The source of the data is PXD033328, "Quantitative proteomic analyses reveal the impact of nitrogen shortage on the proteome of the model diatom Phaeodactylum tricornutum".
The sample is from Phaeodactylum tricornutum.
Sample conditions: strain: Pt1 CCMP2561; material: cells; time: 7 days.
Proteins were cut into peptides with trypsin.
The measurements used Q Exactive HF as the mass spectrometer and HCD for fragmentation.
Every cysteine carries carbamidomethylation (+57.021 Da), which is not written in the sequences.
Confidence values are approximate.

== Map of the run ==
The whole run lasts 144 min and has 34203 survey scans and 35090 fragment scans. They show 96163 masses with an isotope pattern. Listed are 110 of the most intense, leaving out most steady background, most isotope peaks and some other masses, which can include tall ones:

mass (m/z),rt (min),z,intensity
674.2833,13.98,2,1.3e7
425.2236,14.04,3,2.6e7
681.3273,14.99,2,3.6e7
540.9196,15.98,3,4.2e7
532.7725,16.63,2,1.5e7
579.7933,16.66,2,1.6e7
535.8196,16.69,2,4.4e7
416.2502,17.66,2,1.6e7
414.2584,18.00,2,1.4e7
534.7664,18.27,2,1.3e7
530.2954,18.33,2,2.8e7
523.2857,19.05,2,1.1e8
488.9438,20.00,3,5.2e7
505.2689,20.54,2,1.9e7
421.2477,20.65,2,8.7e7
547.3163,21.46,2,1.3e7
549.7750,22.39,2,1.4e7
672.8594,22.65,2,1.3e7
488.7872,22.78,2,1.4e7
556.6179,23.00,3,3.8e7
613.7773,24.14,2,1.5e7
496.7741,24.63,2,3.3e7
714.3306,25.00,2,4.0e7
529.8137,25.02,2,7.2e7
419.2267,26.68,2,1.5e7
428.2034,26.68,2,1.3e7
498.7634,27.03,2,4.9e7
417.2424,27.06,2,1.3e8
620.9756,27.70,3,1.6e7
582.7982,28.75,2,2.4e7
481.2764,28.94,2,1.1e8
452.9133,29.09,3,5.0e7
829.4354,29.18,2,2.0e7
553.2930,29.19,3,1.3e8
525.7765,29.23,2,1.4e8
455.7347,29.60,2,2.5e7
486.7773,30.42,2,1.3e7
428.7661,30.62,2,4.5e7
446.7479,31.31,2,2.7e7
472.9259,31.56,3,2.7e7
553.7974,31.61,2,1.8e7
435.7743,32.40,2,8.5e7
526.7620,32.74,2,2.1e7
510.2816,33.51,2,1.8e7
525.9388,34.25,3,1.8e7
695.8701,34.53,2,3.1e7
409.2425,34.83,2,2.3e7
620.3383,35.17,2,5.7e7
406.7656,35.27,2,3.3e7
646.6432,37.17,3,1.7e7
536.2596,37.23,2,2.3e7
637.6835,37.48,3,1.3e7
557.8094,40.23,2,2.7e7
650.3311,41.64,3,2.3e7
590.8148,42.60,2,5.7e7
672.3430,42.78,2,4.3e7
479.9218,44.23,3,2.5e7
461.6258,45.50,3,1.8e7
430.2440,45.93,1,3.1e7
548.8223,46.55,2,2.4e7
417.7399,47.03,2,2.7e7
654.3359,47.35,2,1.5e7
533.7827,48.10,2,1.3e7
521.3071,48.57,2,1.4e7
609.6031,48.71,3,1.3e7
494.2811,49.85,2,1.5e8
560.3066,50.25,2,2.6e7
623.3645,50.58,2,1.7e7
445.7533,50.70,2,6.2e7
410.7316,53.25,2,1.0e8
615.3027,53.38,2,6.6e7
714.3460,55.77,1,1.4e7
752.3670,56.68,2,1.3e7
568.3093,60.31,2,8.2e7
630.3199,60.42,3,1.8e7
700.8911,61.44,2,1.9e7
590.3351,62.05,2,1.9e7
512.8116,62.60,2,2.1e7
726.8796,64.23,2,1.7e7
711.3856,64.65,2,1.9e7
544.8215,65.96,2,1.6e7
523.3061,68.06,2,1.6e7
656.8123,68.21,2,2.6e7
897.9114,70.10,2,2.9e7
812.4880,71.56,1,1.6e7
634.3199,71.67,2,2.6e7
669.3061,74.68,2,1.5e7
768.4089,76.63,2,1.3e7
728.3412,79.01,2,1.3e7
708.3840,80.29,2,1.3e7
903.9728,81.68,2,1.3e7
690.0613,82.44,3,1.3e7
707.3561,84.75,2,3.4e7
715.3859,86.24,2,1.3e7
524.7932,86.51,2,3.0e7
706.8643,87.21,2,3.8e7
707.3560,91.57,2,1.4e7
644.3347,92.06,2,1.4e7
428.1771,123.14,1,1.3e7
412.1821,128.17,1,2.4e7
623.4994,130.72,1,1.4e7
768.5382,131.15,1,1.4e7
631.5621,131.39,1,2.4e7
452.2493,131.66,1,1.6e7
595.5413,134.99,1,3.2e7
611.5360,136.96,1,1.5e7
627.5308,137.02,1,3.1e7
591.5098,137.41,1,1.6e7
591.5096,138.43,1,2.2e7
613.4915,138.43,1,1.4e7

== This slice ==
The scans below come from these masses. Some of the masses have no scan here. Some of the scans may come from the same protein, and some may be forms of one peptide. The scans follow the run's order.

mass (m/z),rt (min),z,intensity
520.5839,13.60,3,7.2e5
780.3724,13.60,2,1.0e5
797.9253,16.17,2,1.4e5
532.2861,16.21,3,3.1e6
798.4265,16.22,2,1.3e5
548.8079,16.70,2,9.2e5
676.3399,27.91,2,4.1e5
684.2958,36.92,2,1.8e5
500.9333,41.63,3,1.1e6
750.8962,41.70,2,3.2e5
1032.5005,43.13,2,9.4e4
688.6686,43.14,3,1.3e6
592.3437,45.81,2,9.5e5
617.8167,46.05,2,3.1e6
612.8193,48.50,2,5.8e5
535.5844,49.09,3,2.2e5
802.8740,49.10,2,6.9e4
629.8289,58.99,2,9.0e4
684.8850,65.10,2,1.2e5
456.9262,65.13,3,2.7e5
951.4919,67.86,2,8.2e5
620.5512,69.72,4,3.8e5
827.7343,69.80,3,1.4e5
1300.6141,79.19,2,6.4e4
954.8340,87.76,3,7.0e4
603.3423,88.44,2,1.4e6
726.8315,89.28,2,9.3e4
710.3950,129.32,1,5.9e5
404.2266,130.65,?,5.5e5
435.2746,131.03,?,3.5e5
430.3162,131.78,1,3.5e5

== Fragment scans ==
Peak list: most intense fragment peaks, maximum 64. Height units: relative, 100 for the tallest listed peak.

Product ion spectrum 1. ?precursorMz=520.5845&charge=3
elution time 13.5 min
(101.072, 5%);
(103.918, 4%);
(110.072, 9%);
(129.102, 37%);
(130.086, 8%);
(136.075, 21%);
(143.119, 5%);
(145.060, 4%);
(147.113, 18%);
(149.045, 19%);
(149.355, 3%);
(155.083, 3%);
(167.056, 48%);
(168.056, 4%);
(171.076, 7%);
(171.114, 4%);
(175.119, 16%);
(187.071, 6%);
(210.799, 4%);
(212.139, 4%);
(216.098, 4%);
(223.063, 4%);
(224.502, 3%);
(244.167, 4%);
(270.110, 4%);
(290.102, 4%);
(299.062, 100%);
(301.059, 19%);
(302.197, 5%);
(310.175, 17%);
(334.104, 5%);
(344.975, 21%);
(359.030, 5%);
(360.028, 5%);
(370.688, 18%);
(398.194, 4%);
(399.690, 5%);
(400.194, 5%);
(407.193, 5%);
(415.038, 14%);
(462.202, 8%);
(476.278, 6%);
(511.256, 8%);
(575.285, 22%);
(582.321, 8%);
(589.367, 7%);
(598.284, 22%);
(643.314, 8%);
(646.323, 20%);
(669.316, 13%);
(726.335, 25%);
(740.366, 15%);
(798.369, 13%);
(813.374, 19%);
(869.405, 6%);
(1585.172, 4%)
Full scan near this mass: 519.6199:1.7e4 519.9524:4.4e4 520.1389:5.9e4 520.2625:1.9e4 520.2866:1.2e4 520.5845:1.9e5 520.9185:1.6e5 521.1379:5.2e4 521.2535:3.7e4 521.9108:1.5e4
Proposed peptide: KM(+15.99)GELATSGASSNYK, high
Fragment ions: 129.10 y(1)-H2O, 130.09 y(1)-NH3, 136.08 immonium Y, 147.11 y(1), 212.14 b(2)-CH4SO, 216.10 internal SGA, 310.18 y(2), 334.10 internal M(+15.99)GE, 407.19 y(8)++, 462.20 b(4), 511.26 y(4), 575.29 b(5), 582.32 b(6)-CH4SO, 598.28 y(5), 646.32 b(6), 669.32 y(6), 726.34 y(7), 813.37 y(8)

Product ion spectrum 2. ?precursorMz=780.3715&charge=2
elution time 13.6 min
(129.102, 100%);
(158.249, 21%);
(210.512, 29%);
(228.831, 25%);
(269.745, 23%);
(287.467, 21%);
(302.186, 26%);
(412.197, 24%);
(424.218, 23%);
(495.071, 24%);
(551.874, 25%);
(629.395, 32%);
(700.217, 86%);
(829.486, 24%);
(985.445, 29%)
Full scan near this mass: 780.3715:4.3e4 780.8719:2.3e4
Proposed peptide: KM(+15.99)GELATSGASSNYK, low
Fragment ions: 129.10 y(1)-H2O, 424.22 y(3), 985.45 y(10)

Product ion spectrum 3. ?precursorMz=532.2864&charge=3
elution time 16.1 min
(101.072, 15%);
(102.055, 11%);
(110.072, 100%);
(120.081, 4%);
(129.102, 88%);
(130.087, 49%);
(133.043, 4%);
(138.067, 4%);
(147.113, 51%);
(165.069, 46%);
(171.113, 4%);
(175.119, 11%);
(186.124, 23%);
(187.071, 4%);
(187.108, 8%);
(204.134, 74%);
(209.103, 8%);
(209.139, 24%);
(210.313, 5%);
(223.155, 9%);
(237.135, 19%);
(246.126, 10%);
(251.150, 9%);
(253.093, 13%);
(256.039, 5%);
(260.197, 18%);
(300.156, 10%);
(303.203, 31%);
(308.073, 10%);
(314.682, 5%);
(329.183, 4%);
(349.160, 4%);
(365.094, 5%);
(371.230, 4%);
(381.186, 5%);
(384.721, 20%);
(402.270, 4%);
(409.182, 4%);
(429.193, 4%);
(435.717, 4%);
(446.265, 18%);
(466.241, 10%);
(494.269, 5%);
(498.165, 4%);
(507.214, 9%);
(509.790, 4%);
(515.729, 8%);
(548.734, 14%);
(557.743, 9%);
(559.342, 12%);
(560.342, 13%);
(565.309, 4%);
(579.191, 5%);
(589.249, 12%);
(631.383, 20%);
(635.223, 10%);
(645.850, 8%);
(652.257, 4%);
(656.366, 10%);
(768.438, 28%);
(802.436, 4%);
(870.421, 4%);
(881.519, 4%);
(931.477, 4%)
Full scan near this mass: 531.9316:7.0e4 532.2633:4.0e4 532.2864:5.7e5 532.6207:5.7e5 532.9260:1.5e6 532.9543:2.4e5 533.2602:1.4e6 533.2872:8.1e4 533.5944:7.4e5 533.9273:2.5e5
Proposed peptide: HVKPTTENEIGEIK, high
Fragment ions: 102.06 immonium E, 110.07 immonium H, 129.10 y(1)-H2O, 130.09 y(1)-NH3, 147.11 y(1), 209.14 a(2), 237.14 b(2), 260.20 y(2), 300.16 internal PTT, 371.23 y(3)-H2O, 446.27 y(4), 466.24 y(8)++, 559.34 y(5), 802.44 y(7), 931.48 y(8)

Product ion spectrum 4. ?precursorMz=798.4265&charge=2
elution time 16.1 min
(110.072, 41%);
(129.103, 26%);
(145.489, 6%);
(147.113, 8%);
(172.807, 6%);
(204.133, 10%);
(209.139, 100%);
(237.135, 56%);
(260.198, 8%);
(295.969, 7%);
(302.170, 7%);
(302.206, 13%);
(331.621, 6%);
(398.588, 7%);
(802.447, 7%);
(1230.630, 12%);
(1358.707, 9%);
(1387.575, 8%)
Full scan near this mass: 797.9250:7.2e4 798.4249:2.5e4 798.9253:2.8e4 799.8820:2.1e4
Proposed peptide: HVKPTTENEIGEIK picked at isotope +1, fairly high
Fragment ions: 110.07 immonium H, 129.10 y(1)-H2O, 147.11 y(1), 209.14 a(2), 237.14 b(2), 260.20 y(2), 1230.63 y(11), 1358.71 y(12)

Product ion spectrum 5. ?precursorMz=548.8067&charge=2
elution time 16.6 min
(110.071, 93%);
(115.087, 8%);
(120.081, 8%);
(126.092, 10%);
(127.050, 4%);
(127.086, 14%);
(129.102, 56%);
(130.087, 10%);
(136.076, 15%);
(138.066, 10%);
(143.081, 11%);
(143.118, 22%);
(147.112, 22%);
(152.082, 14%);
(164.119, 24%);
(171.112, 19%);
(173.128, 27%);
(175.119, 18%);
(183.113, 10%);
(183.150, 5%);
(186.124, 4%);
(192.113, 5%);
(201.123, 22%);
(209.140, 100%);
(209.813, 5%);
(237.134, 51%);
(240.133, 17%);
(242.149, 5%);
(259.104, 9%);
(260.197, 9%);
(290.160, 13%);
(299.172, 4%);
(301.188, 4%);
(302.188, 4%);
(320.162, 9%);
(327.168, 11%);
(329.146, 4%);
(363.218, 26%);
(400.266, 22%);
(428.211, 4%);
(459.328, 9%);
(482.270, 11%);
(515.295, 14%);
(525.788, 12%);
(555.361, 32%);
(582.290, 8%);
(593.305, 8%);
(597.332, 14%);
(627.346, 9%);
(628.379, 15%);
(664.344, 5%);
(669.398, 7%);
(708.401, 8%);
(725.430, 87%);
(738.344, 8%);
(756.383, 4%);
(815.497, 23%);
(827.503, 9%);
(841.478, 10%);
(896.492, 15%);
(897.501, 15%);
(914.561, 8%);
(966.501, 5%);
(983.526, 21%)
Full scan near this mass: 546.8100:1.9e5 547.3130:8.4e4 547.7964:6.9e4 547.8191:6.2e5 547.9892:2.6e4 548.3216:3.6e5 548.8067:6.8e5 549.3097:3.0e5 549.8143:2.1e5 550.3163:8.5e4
Proposed peptide: LSGNPLDRPK, high
Fragment ions: 129.10 y(1)-H2O, 130.09 y(1)-NH3, 147.11 y(1), 173.13 a(2), 183.11 b(2)-H2O, 201.12 b(2), 240.13 b(3)-H2O, 259.10 internal SGN, 363.22 y(6)++, 400.27 y(3), 482.27 internal PLDR, 515.30 y(4), 628.38 y(5), 708.40 y(6)-NH3, 725.43 y(6), 896.49 y(8), 897.50 y(8) M+1, 966.50 y(9)-NH3, 983.53 y(9)

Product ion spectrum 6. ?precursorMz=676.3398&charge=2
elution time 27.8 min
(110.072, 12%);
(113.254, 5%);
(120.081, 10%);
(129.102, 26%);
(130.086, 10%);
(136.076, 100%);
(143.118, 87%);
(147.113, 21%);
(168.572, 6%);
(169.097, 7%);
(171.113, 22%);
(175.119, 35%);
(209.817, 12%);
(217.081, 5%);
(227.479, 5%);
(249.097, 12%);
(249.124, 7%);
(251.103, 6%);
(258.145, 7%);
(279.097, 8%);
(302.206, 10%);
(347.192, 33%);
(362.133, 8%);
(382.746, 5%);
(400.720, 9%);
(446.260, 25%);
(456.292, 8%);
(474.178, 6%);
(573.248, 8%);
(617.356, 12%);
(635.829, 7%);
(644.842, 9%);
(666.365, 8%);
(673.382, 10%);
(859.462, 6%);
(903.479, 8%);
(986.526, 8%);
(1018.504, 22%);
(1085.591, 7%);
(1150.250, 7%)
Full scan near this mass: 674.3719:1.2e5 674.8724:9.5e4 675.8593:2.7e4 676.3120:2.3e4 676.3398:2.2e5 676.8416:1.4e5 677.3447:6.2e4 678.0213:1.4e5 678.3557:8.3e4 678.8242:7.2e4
Proposed peptide: AVYDTEQVVAEK, high
Fragment ions: 129.10 y(1)-H2O, 130.09 y(1)-NH3, 136.08 immonium Y, 143.12 a(2), 147.11 y(1), 171.11 b(2), 217.08 internal DT, 251.10 internal YD-CO, 258.15 y(2)-H2O, 279.10 internal YD, 347.19 y(3), 446.26 y(4), 673.38 y(6), 903.48 y(8), 1018.50 y(9)

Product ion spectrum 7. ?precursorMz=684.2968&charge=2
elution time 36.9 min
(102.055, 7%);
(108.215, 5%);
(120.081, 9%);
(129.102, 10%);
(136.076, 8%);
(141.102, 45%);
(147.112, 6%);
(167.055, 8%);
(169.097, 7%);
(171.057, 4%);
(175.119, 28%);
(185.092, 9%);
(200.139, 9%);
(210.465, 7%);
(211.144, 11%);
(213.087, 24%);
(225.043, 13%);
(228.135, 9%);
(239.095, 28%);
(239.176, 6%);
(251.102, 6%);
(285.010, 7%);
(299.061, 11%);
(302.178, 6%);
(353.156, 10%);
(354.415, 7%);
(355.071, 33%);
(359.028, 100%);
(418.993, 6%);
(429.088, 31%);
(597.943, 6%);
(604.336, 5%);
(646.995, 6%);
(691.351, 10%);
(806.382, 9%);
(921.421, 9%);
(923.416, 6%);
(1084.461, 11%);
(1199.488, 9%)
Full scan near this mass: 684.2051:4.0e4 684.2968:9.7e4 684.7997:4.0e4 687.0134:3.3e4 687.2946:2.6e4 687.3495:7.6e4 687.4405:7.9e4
Proposed peptide: APDYDDWTTQR, high
Fragment ions: 136.08 immonium Y, 141.10 a(2), 169.10 b(2), 175.12 y(1), 691.35 y(5), 806.38 y(6), 921.42 y(7), 1084.46 y(8), 1199.49 y(9)

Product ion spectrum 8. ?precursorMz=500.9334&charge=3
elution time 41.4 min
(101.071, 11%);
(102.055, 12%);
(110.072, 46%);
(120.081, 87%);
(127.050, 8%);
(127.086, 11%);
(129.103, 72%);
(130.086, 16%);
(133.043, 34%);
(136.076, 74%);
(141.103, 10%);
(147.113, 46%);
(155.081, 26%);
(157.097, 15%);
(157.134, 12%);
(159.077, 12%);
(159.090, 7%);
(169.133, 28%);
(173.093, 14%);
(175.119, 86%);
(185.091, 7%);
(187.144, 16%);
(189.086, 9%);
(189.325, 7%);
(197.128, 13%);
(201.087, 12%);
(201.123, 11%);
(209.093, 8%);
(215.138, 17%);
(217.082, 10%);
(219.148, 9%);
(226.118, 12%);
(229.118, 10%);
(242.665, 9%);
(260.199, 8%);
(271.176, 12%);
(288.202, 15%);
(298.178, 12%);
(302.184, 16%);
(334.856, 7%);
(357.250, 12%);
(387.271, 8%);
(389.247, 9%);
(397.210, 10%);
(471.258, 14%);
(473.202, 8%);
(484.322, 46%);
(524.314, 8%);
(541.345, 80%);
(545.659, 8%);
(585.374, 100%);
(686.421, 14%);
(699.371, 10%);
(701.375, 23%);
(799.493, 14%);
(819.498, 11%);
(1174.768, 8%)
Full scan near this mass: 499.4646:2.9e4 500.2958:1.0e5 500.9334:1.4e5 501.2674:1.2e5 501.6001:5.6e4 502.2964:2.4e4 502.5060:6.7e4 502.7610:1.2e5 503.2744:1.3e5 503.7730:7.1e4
Proposed peptide: NKDLIDTCGPVLR, high
Fragment ions: 133.04 immonium C(cam), 175.12 y(1), 226.12 b(2)-NH3, 242.67 y(4)++, 271.18 y(5)++, 288.20 y(2), 387.27 y(3), 471.26 b(4), 484.32 y(4), 524.31 y(5)-NH3, 541.35 y(5), 699.37 b(6), 701.38 y(6)

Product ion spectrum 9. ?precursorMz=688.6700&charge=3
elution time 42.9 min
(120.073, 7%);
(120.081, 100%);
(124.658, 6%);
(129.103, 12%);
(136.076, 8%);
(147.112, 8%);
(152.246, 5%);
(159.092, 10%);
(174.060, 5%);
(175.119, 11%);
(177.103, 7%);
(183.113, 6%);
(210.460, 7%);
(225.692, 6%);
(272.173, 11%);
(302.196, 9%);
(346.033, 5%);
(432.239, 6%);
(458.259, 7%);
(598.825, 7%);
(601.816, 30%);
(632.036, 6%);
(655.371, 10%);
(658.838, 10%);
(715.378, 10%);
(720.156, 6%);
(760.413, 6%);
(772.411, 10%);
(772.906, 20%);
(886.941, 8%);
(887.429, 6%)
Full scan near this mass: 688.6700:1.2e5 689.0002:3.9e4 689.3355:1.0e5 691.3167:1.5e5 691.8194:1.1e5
Proposed peptide: SGFNDNLNGTERPATFAPR, fairly high
Fragment ions: 120.08 immonium F, 175.12 y(1), 272.17 y(2), 458.26 y(8)++, 601.82 y(11)++, 658.84 y(12)++, 715.38 y(13)++, 772.41 y(14)++, 886.94 y(16)++

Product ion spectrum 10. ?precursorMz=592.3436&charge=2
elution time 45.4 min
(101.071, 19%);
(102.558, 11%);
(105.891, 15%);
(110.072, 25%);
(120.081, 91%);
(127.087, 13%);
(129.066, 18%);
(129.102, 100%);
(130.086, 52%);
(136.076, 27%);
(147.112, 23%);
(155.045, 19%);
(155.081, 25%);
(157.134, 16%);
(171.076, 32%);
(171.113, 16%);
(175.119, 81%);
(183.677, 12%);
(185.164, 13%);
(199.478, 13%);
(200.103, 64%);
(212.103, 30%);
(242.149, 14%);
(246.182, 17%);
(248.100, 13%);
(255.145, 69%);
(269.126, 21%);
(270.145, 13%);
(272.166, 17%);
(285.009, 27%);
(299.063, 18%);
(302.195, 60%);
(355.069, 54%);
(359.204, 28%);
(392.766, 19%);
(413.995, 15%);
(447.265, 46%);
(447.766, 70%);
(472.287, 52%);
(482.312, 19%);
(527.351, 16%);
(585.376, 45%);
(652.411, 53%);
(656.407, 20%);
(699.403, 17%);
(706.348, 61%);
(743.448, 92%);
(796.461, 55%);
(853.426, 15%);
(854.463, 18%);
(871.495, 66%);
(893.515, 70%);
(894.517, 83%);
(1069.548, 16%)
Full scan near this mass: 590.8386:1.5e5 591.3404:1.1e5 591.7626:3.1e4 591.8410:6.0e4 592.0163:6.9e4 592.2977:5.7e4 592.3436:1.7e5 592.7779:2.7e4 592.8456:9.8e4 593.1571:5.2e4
Proposed peptide: GAALQSAILSPR, high
Fragment ions: 101.07 a(2), 129.07 b(2), 175.12 y(1), 200.10 b(3), 255.15 y(2)-NH3, 359.20 y(3), 472.29 y(4), 585.38 y(5), 656.41 y(6), 743.45 y(7), 871.50 y(8)

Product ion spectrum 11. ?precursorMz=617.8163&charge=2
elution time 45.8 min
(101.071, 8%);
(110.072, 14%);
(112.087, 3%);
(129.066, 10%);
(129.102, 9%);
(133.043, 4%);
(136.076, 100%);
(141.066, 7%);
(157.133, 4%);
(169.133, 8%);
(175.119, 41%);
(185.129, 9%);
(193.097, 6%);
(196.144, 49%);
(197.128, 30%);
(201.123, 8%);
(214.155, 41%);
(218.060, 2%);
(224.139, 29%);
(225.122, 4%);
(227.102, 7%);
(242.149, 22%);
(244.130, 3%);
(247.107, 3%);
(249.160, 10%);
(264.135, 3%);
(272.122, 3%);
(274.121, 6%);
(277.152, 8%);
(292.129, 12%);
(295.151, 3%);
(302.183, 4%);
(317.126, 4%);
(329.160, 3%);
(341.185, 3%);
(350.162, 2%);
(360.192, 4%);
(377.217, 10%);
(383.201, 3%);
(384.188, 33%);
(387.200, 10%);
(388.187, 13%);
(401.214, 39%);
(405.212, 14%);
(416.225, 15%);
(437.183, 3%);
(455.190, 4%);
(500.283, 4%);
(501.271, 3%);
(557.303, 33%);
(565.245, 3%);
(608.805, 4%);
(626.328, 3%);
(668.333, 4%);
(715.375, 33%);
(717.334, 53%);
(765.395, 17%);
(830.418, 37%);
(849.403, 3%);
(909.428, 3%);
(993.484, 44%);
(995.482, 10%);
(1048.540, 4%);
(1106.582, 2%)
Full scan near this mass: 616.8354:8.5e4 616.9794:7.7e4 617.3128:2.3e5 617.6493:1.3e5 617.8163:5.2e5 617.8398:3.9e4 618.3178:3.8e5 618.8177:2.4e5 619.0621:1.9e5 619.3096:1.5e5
Proposed peptide: QLYLCGVPER, high
Fragment ions: 101.07 a(1), 112.09 immonium R-NH3, 133.04 immonium C(cam), 136.08 immonium Y, 169.13 internal VP-CO, 175.12 y(1), 197.13 internal VP, 214.16 a(2), 218.06 internal CG, 224.14 b(2)-H2O, 225.12 b(2)-NH3, 227.10 internal PE, 242.15 b(2), 249.16 internal LY-CO, 274.12 internal LC, 277.15 internal LY, 317.13 internal CGV, 350.16 y(6)-H2O++, 377.22 a(3), 383.20 y(3)-H2O, 384.19 y(3)-NH3, 387.20 b(3)-H2O, 388.19 b(3)-NH3, 401.21 y(3), 405.21 b(3), 437.18 internal YLC, 500.28 y(4), 501.27 b(4)-NH3, 557.30 y(5), 608.81 prec-H2O++, 717.33 y(6), 830.42 y(7), 993.48 y(8)

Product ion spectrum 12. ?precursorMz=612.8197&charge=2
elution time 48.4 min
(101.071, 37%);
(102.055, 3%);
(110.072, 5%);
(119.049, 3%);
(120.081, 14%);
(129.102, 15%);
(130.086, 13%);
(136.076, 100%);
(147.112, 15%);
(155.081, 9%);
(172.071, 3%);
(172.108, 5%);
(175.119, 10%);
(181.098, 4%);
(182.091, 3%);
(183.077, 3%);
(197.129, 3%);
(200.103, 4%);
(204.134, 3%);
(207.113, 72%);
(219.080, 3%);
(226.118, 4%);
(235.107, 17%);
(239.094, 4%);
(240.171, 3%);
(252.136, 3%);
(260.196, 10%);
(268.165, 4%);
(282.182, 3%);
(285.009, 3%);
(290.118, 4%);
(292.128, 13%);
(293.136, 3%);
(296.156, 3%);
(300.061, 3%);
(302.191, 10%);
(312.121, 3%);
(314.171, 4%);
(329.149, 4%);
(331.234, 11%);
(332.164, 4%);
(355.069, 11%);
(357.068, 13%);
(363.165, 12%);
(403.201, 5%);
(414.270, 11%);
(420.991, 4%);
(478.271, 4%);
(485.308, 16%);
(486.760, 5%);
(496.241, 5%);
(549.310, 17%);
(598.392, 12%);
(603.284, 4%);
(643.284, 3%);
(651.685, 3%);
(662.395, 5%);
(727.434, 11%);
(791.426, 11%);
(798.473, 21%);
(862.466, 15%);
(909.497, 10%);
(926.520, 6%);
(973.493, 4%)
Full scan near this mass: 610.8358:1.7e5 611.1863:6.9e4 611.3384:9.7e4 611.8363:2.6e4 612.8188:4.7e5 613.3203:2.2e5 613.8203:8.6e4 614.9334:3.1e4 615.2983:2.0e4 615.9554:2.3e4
Proposed peptide: AYQAELAM(+15.99)ALK, high
Fragment ions: 101.07 immonium Q, 102.06 immonium E, 129.10 y(1)-H2O, 130.09 y(1)-NH3, 136.08 immonium Y, 147.11 y(1), 172.11 internal QA-CO, 200.10 internal QA, 207.11 a(2), 219.08 internal AM(+15.99), 235.11 b(2), 260.20 y(2), 290.12 internal AM(+15.99)A, 292.13 internal YQ, 314.17 internal AEL, 331.23 y(3), 332.16 internal LAM(+15.99), 363.17 b(3), 403.20 internal LAM(+15.99)A, 414.27 y(4)-CH4SO, 478.27 y(4), 485.31 y(5)-CH4SO, 486.76 y(9)-H2O++, 549.31 y(5), 598.39 y(6)-CH4SO, 662.40 y(6), 727.43 y(7)-CH4SO, 791.43 y(7), 798.47 y(8)-CH4SO, 862.47 y(8), 973.49 y(9)-NH3

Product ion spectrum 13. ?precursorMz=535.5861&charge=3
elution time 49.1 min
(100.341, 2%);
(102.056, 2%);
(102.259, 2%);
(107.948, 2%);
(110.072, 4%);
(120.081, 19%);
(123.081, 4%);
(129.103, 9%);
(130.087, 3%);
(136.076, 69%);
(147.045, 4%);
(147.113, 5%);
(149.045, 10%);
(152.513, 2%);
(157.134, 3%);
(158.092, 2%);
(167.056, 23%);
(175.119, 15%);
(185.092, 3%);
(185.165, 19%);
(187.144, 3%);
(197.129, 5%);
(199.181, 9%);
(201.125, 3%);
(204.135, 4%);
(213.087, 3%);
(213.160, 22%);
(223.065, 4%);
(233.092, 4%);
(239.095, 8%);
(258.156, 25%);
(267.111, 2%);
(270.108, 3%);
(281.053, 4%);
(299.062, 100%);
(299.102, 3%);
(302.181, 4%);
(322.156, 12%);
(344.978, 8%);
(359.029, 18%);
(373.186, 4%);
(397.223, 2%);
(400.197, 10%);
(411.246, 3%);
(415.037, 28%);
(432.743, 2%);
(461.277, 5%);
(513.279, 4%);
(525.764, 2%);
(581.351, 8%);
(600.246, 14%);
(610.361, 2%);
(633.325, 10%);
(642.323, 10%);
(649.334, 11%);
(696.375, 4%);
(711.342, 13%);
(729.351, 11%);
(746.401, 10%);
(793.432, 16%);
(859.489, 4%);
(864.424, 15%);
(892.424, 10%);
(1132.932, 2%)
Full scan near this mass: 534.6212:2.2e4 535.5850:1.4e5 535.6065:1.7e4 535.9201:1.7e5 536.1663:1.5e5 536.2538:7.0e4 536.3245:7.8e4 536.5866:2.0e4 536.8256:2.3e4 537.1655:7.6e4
Proposed peptide: RNELESYIYDM(+15.99)R, high
Fragment ions: 102.06 immonium E, 136.08 immonium Y, 158.09 y(1)-NH3, 175.12 y(1), 258.16 y(2)-CH4SO, 322.16 y(2), 373.19 y(3)-CH4SO, 400.20 b(3), 513.28 b(4), 600.25 y(4), 642.32 b(5), 649.33 y(5)-CH4SO, 711.34 b(6)-H2O, 729.35 b(6), 864.42 a(7), 892.42 b(7)

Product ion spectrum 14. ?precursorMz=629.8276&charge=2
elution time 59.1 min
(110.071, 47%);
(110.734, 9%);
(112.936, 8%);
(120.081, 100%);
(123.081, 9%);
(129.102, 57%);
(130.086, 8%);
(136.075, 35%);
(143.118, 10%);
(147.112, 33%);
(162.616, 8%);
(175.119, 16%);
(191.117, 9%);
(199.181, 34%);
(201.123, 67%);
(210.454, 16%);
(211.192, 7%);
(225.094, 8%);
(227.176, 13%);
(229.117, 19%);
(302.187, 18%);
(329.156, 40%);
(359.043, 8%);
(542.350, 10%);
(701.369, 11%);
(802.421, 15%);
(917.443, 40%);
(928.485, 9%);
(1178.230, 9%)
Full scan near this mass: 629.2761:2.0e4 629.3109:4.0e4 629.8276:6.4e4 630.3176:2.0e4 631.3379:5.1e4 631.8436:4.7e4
Against scan 8, this peptide measures about 242.14 Da lighter. The peaks in common include that scan's y(1) and y(6). Moved by the same mass: scan 8's b(4) to 229.12 (b(2) here).
Proposed peptide: DLIDTCGPVLR, high
Fragment ions: 175.12 y(1), 201.12 a(2), 229.12 b(2), 701.37 y(6), 802.42 y(7), 917.44 y(8)

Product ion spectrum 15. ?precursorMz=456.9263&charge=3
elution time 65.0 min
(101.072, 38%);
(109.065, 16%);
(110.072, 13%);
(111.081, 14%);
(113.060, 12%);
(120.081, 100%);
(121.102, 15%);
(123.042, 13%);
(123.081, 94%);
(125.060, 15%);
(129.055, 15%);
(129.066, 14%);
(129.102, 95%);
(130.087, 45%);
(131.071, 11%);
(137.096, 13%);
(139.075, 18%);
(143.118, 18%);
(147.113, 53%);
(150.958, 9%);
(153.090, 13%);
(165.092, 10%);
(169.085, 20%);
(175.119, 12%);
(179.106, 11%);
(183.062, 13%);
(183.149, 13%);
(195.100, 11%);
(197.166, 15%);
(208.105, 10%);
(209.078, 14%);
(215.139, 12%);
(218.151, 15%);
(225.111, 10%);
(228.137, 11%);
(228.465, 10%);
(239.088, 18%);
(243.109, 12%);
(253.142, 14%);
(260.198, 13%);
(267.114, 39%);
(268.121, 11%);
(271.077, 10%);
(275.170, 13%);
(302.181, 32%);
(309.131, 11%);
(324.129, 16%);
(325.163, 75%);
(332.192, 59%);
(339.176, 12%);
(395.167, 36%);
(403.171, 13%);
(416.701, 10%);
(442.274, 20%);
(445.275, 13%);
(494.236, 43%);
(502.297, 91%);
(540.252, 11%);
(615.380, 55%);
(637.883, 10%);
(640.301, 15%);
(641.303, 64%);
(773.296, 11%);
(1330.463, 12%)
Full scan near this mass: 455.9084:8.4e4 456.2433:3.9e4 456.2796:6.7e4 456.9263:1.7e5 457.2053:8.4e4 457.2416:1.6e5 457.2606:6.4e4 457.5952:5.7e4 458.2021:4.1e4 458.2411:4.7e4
Proposed peptide: EHGAVFLIGIGGAK, high
Fragment ions: 110.07 immonium H, 120.08 immonium F, 129.10 y(1)-H2O, 130.09 y(1)-NH3, 147.11 y(1), 218.15 y(2), 275.17 y(3), 324.13 b(3), 332.19 y(4), 395.17 b(4), 445.28 y(5), 494.24 b(5), 502.30 y(6), 615.38 y(7), 641.30 b(6)

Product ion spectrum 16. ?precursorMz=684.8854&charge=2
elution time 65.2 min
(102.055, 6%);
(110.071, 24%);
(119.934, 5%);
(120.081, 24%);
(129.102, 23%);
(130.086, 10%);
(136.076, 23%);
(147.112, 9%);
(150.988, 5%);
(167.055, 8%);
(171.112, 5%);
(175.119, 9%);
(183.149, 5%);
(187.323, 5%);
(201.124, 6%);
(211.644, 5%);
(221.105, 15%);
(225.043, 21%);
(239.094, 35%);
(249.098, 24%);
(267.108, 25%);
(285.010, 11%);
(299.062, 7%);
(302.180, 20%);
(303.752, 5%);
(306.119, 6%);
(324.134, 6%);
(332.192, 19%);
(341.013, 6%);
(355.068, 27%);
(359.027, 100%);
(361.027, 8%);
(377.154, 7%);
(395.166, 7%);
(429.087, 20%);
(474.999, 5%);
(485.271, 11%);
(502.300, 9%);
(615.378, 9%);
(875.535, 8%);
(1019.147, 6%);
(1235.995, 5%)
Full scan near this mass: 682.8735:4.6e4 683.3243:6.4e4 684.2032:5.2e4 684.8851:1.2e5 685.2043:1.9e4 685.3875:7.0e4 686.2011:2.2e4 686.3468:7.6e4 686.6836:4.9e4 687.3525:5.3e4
Same neutral mass as scan 15, at another charge and at about the same time. The peaks in common include that scan's b(4), y(1), y(4), y(6) and y(7).
Proposed peptide: EHGAVFLIGIGGAK, high
Fragment ions: 102.06 a(1), 110.07 immonium H, 120.08 immonium F, 129.10 y(1)-H2O, 130.09 y(1)-NH3, 147.11 y(1), 201.12 y(2)-NH3, 249.10 b(2)-H2O, 267.11 b(2), 306.12 b(3)-H2O, 332.19 y(4), 377.15 b(4)-H2O, 395.17 b(4), 485.27 y(6)-NH3, 502.30 y(6), 615.38 y(7), 875.54 y(9)

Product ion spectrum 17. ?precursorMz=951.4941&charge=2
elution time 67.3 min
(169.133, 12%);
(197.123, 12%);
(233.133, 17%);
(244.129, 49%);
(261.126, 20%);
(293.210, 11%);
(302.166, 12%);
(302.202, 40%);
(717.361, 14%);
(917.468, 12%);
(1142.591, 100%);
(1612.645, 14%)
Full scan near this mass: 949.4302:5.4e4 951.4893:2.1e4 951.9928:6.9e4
Proposed peptide: M(+15.99)LLDGTLPQSIGGGVGQSR, low
Fragment ions: 233.13 a(2), 261.13 b(2), 717.36 y(8), 917.47 y(10), 1142.59 y(12)

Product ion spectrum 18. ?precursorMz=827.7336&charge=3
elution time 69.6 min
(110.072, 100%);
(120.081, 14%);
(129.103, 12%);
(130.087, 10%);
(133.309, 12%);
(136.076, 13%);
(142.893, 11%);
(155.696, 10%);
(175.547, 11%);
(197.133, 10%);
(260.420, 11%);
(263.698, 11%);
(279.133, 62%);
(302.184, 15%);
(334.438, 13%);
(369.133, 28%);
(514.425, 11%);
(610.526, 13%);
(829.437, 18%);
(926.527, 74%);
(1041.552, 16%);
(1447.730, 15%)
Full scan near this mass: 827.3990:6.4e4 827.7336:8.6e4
Proposed peptide: CAHIGEVQHGWYDPDEVVVLR picked at isotope +2, low
Fragment ions: 110.07 immonium H, 136.08 immonium Y, 369.13 b(3), 926.53 y(8), 1041.55 y(9), 1447.73 y(12)

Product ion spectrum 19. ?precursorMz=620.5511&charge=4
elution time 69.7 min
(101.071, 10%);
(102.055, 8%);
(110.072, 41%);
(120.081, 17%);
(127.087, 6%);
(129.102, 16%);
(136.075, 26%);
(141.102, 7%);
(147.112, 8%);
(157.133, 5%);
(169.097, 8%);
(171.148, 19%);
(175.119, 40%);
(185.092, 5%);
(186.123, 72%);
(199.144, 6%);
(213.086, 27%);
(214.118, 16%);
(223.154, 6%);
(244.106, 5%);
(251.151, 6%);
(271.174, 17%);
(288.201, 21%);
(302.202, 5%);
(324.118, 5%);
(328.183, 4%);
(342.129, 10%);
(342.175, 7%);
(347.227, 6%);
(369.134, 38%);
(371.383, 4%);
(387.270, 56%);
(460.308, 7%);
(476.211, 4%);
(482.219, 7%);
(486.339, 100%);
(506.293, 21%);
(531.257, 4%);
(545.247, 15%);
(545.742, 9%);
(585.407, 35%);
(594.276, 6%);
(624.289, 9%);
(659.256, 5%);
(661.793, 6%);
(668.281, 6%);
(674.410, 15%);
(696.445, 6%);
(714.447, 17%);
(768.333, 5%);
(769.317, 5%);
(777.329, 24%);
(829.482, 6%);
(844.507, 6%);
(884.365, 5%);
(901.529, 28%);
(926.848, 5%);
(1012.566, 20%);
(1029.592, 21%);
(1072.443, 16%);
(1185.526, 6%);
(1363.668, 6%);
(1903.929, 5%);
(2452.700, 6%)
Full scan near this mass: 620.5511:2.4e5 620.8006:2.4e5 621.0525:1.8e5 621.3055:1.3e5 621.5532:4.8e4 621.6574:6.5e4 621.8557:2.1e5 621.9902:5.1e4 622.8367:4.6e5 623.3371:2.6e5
Proposed peptide: CAHIGEVQHGWYDPDEVVVLR, high
Fragment ions: 101.07 immonium Q, 102.06 immonium E, 110.07 immonium H, 136.08 immonium Y, 171.15 internal VV-CO, 175.12 y(1), 185.09 internal DP-CO, 199.14 internal VV, 213.09 internal DP, 223.15 internal HI-CO, 244.11 internal GW, 251.15 internal HI, 271.17 y(2)-NH3, 288.20 y(2), 324.12 internal PDE-H2O, 328.18 internal EVV, 342.13 internal PDE, 369.13 b(3), 387.27 y(3), 482.22 b(4), 486.34 y(4), 545.25 b(10)++, 585.41 y(5), 668.28 b(6), 696.45 y(6)-H2O, 714.45 y(6), 768.33 b(13)-H2O++, 777.33 b(13)++, 829.48 y(7)

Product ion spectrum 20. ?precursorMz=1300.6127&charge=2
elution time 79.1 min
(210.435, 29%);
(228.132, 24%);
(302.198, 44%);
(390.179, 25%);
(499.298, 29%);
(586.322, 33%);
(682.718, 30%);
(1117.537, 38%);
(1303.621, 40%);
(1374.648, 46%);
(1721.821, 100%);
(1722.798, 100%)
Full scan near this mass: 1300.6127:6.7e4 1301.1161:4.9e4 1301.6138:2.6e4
Proposed peptide: LNAGFFNDPSYASVACAQTSPNIR, fairly high
Fragment ions: 228.13 b(2), 499.30 y(4), 586.32 y(5), 1117.54 y(10), 1303.62 y(12), 1374.65 y(13), 1721.82 y(16)

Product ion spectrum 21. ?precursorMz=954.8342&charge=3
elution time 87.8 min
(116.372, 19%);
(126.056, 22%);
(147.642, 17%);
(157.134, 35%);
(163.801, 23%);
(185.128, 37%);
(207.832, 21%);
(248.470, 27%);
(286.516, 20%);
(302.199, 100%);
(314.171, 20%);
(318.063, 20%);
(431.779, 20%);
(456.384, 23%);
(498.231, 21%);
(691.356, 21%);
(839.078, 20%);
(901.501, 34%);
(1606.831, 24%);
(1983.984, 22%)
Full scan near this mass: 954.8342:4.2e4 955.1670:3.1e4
Proposed peptide: ALEYGLPASGNAIATFSVQAPISEEAKK, low
Fragment ions: 157.13 a(2), 185.13 b(2), 314.17 b(3), 498.23 internal PASGNA, 691.36 y(6), 901.50 y(8)

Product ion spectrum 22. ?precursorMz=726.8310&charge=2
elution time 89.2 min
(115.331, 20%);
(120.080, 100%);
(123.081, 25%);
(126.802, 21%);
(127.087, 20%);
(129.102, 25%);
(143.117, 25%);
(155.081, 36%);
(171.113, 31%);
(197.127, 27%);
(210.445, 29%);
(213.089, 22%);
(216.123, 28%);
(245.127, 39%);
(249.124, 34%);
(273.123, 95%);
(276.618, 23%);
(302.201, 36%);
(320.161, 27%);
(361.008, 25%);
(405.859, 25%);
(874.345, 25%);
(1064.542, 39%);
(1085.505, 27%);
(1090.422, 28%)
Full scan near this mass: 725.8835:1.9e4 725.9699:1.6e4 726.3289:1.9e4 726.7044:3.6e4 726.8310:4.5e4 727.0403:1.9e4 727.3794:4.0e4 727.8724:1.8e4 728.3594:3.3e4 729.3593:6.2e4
Proposed peptide: not identified

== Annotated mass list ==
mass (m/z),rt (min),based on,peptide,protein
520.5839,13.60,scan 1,KM(+15.99)GELATSGASSNYK,HSP70F
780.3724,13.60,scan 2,KM(+15.99)GELATSGASSNYK (uncertain),"HSP70F, if the peptide is right"
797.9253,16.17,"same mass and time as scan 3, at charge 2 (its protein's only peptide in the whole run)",HVKPTTENEIGEIK,rpl24 (rests on one peptide)
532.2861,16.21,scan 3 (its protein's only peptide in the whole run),HVKPTTENEIGEIK,rpl24 (rests on one peptide)
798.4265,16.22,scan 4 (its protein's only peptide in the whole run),HVKPTTENEIGEIK picked at isotope +1,rpl24 (rests on one peptide)
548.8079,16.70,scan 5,LSGNPLDRPK,HSP70F
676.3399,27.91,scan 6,AVYDTEQVVAEK,Aminoacyl-transfer RNA synthetases class-II family profile domain-containing protein (B7FW24)
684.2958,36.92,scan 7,APDYDDWTTQR,Aminoacyl-transfer RNA synthetases class-II family profile domain-containing protein (B7FW24)
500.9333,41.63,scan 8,NKDLIDTCGPVLR,HSP70F
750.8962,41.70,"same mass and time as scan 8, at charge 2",NKDLIDTCGPVLR,HSP70F
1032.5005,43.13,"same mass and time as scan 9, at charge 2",SGFNDNLNGTERPATFAPR,Aminoacyl-transfer RNA synthetases class-II family profile domain-containing protein (B7FW24)
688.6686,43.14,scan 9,SGFNDNLNGTERPATFAPR,Aminoacyl-transfer RNA synthetases class-II family profile domain-containing protein (B7FW24)
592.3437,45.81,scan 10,GAALQSAILSPR,HSP70F
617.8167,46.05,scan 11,QLYLCGVPER,Aminoacyl-transfer RNA synthetases class-II family profile domain-containing protein (B7FW24)
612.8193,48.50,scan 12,AYQAELAM(+15.99)ALK,HSP70F
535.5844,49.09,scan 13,RNELESYIYDM(+15.99)R,HSP70F
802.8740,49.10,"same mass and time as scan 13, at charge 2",RNELESYIYDM(+15.99)R,HSP70F
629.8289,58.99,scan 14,DLIDTCGPVLR,HSP70F
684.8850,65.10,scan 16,EHGAVFLIGIGGAK,Aminoacyl-transfer RNA synthetases class-II family profile domain-containing protein (B7FW24)
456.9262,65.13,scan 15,EHGAVFLIGIGGAK,Aminoacyl-transfer RNA synthetases class-II family profile domain-containing protein (B7FW24)
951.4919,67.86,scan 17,M(+15.99)LLDGTLPQSIGGGVGQSR (uncertain),"Aminoacyl-transfer RNA synthetases class-II family profile domain-containing protein (B7FW24), if the peptide is right"
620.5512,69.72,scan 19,CAHIGEVQHGWYDPDEVVVLR,Aminoacyl-transfer RNA synthetases class-II family profile domain-containing protein (B7FW24)
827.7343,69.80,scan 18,CAHIGEVQHGWYDPDEVVVLR picked at isotope +2 (uncertain),"Aminoacyl-transfer RNA synthetases class-II family profile domain-containing protein (B7FW24), if the peptide is right"
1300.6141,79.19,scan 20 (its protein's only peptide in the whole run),LNAGFFNDPSYASVACAQTSPNIR,Uncharacterized protein (A0A8J9SY60) (rests on one peptide)
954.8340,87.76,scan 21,ALEYGLPASGNAIATFSVQAPISEEAKK (uncertain),"HSP70F, if the peptide is right"
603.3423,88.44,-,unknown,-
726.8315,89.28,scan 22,unknown,-
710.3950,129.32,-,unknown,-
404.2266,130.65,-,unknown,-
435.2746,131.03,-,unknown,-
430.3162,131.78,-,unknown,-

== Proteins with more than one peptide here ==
- Scans 1, 5, 8, 10, 12, 13 and 14: 7 peptides of Heat shock protein Hsp70 (HSP70F, B7GE61). These scans cover residues 47-61, 276-285, 409-420, 603-613, 624-635 and 779-791 of its 841 residues. Scans 2 and 21 may belong here too.
- Scans 6, 7, 9, 11, 15, 16 and 19: 6 peptides of Aminoacyl-transfer RNA synthetases class-II family profile domain-containing protein (PHATRDRAFT_44902, B7FW24). These scans cover residues 69-87, 169-180, 218-231, 242-252, 291-300 and 334-354 of its 382 residues. Scans 17 and 18 may belong here too.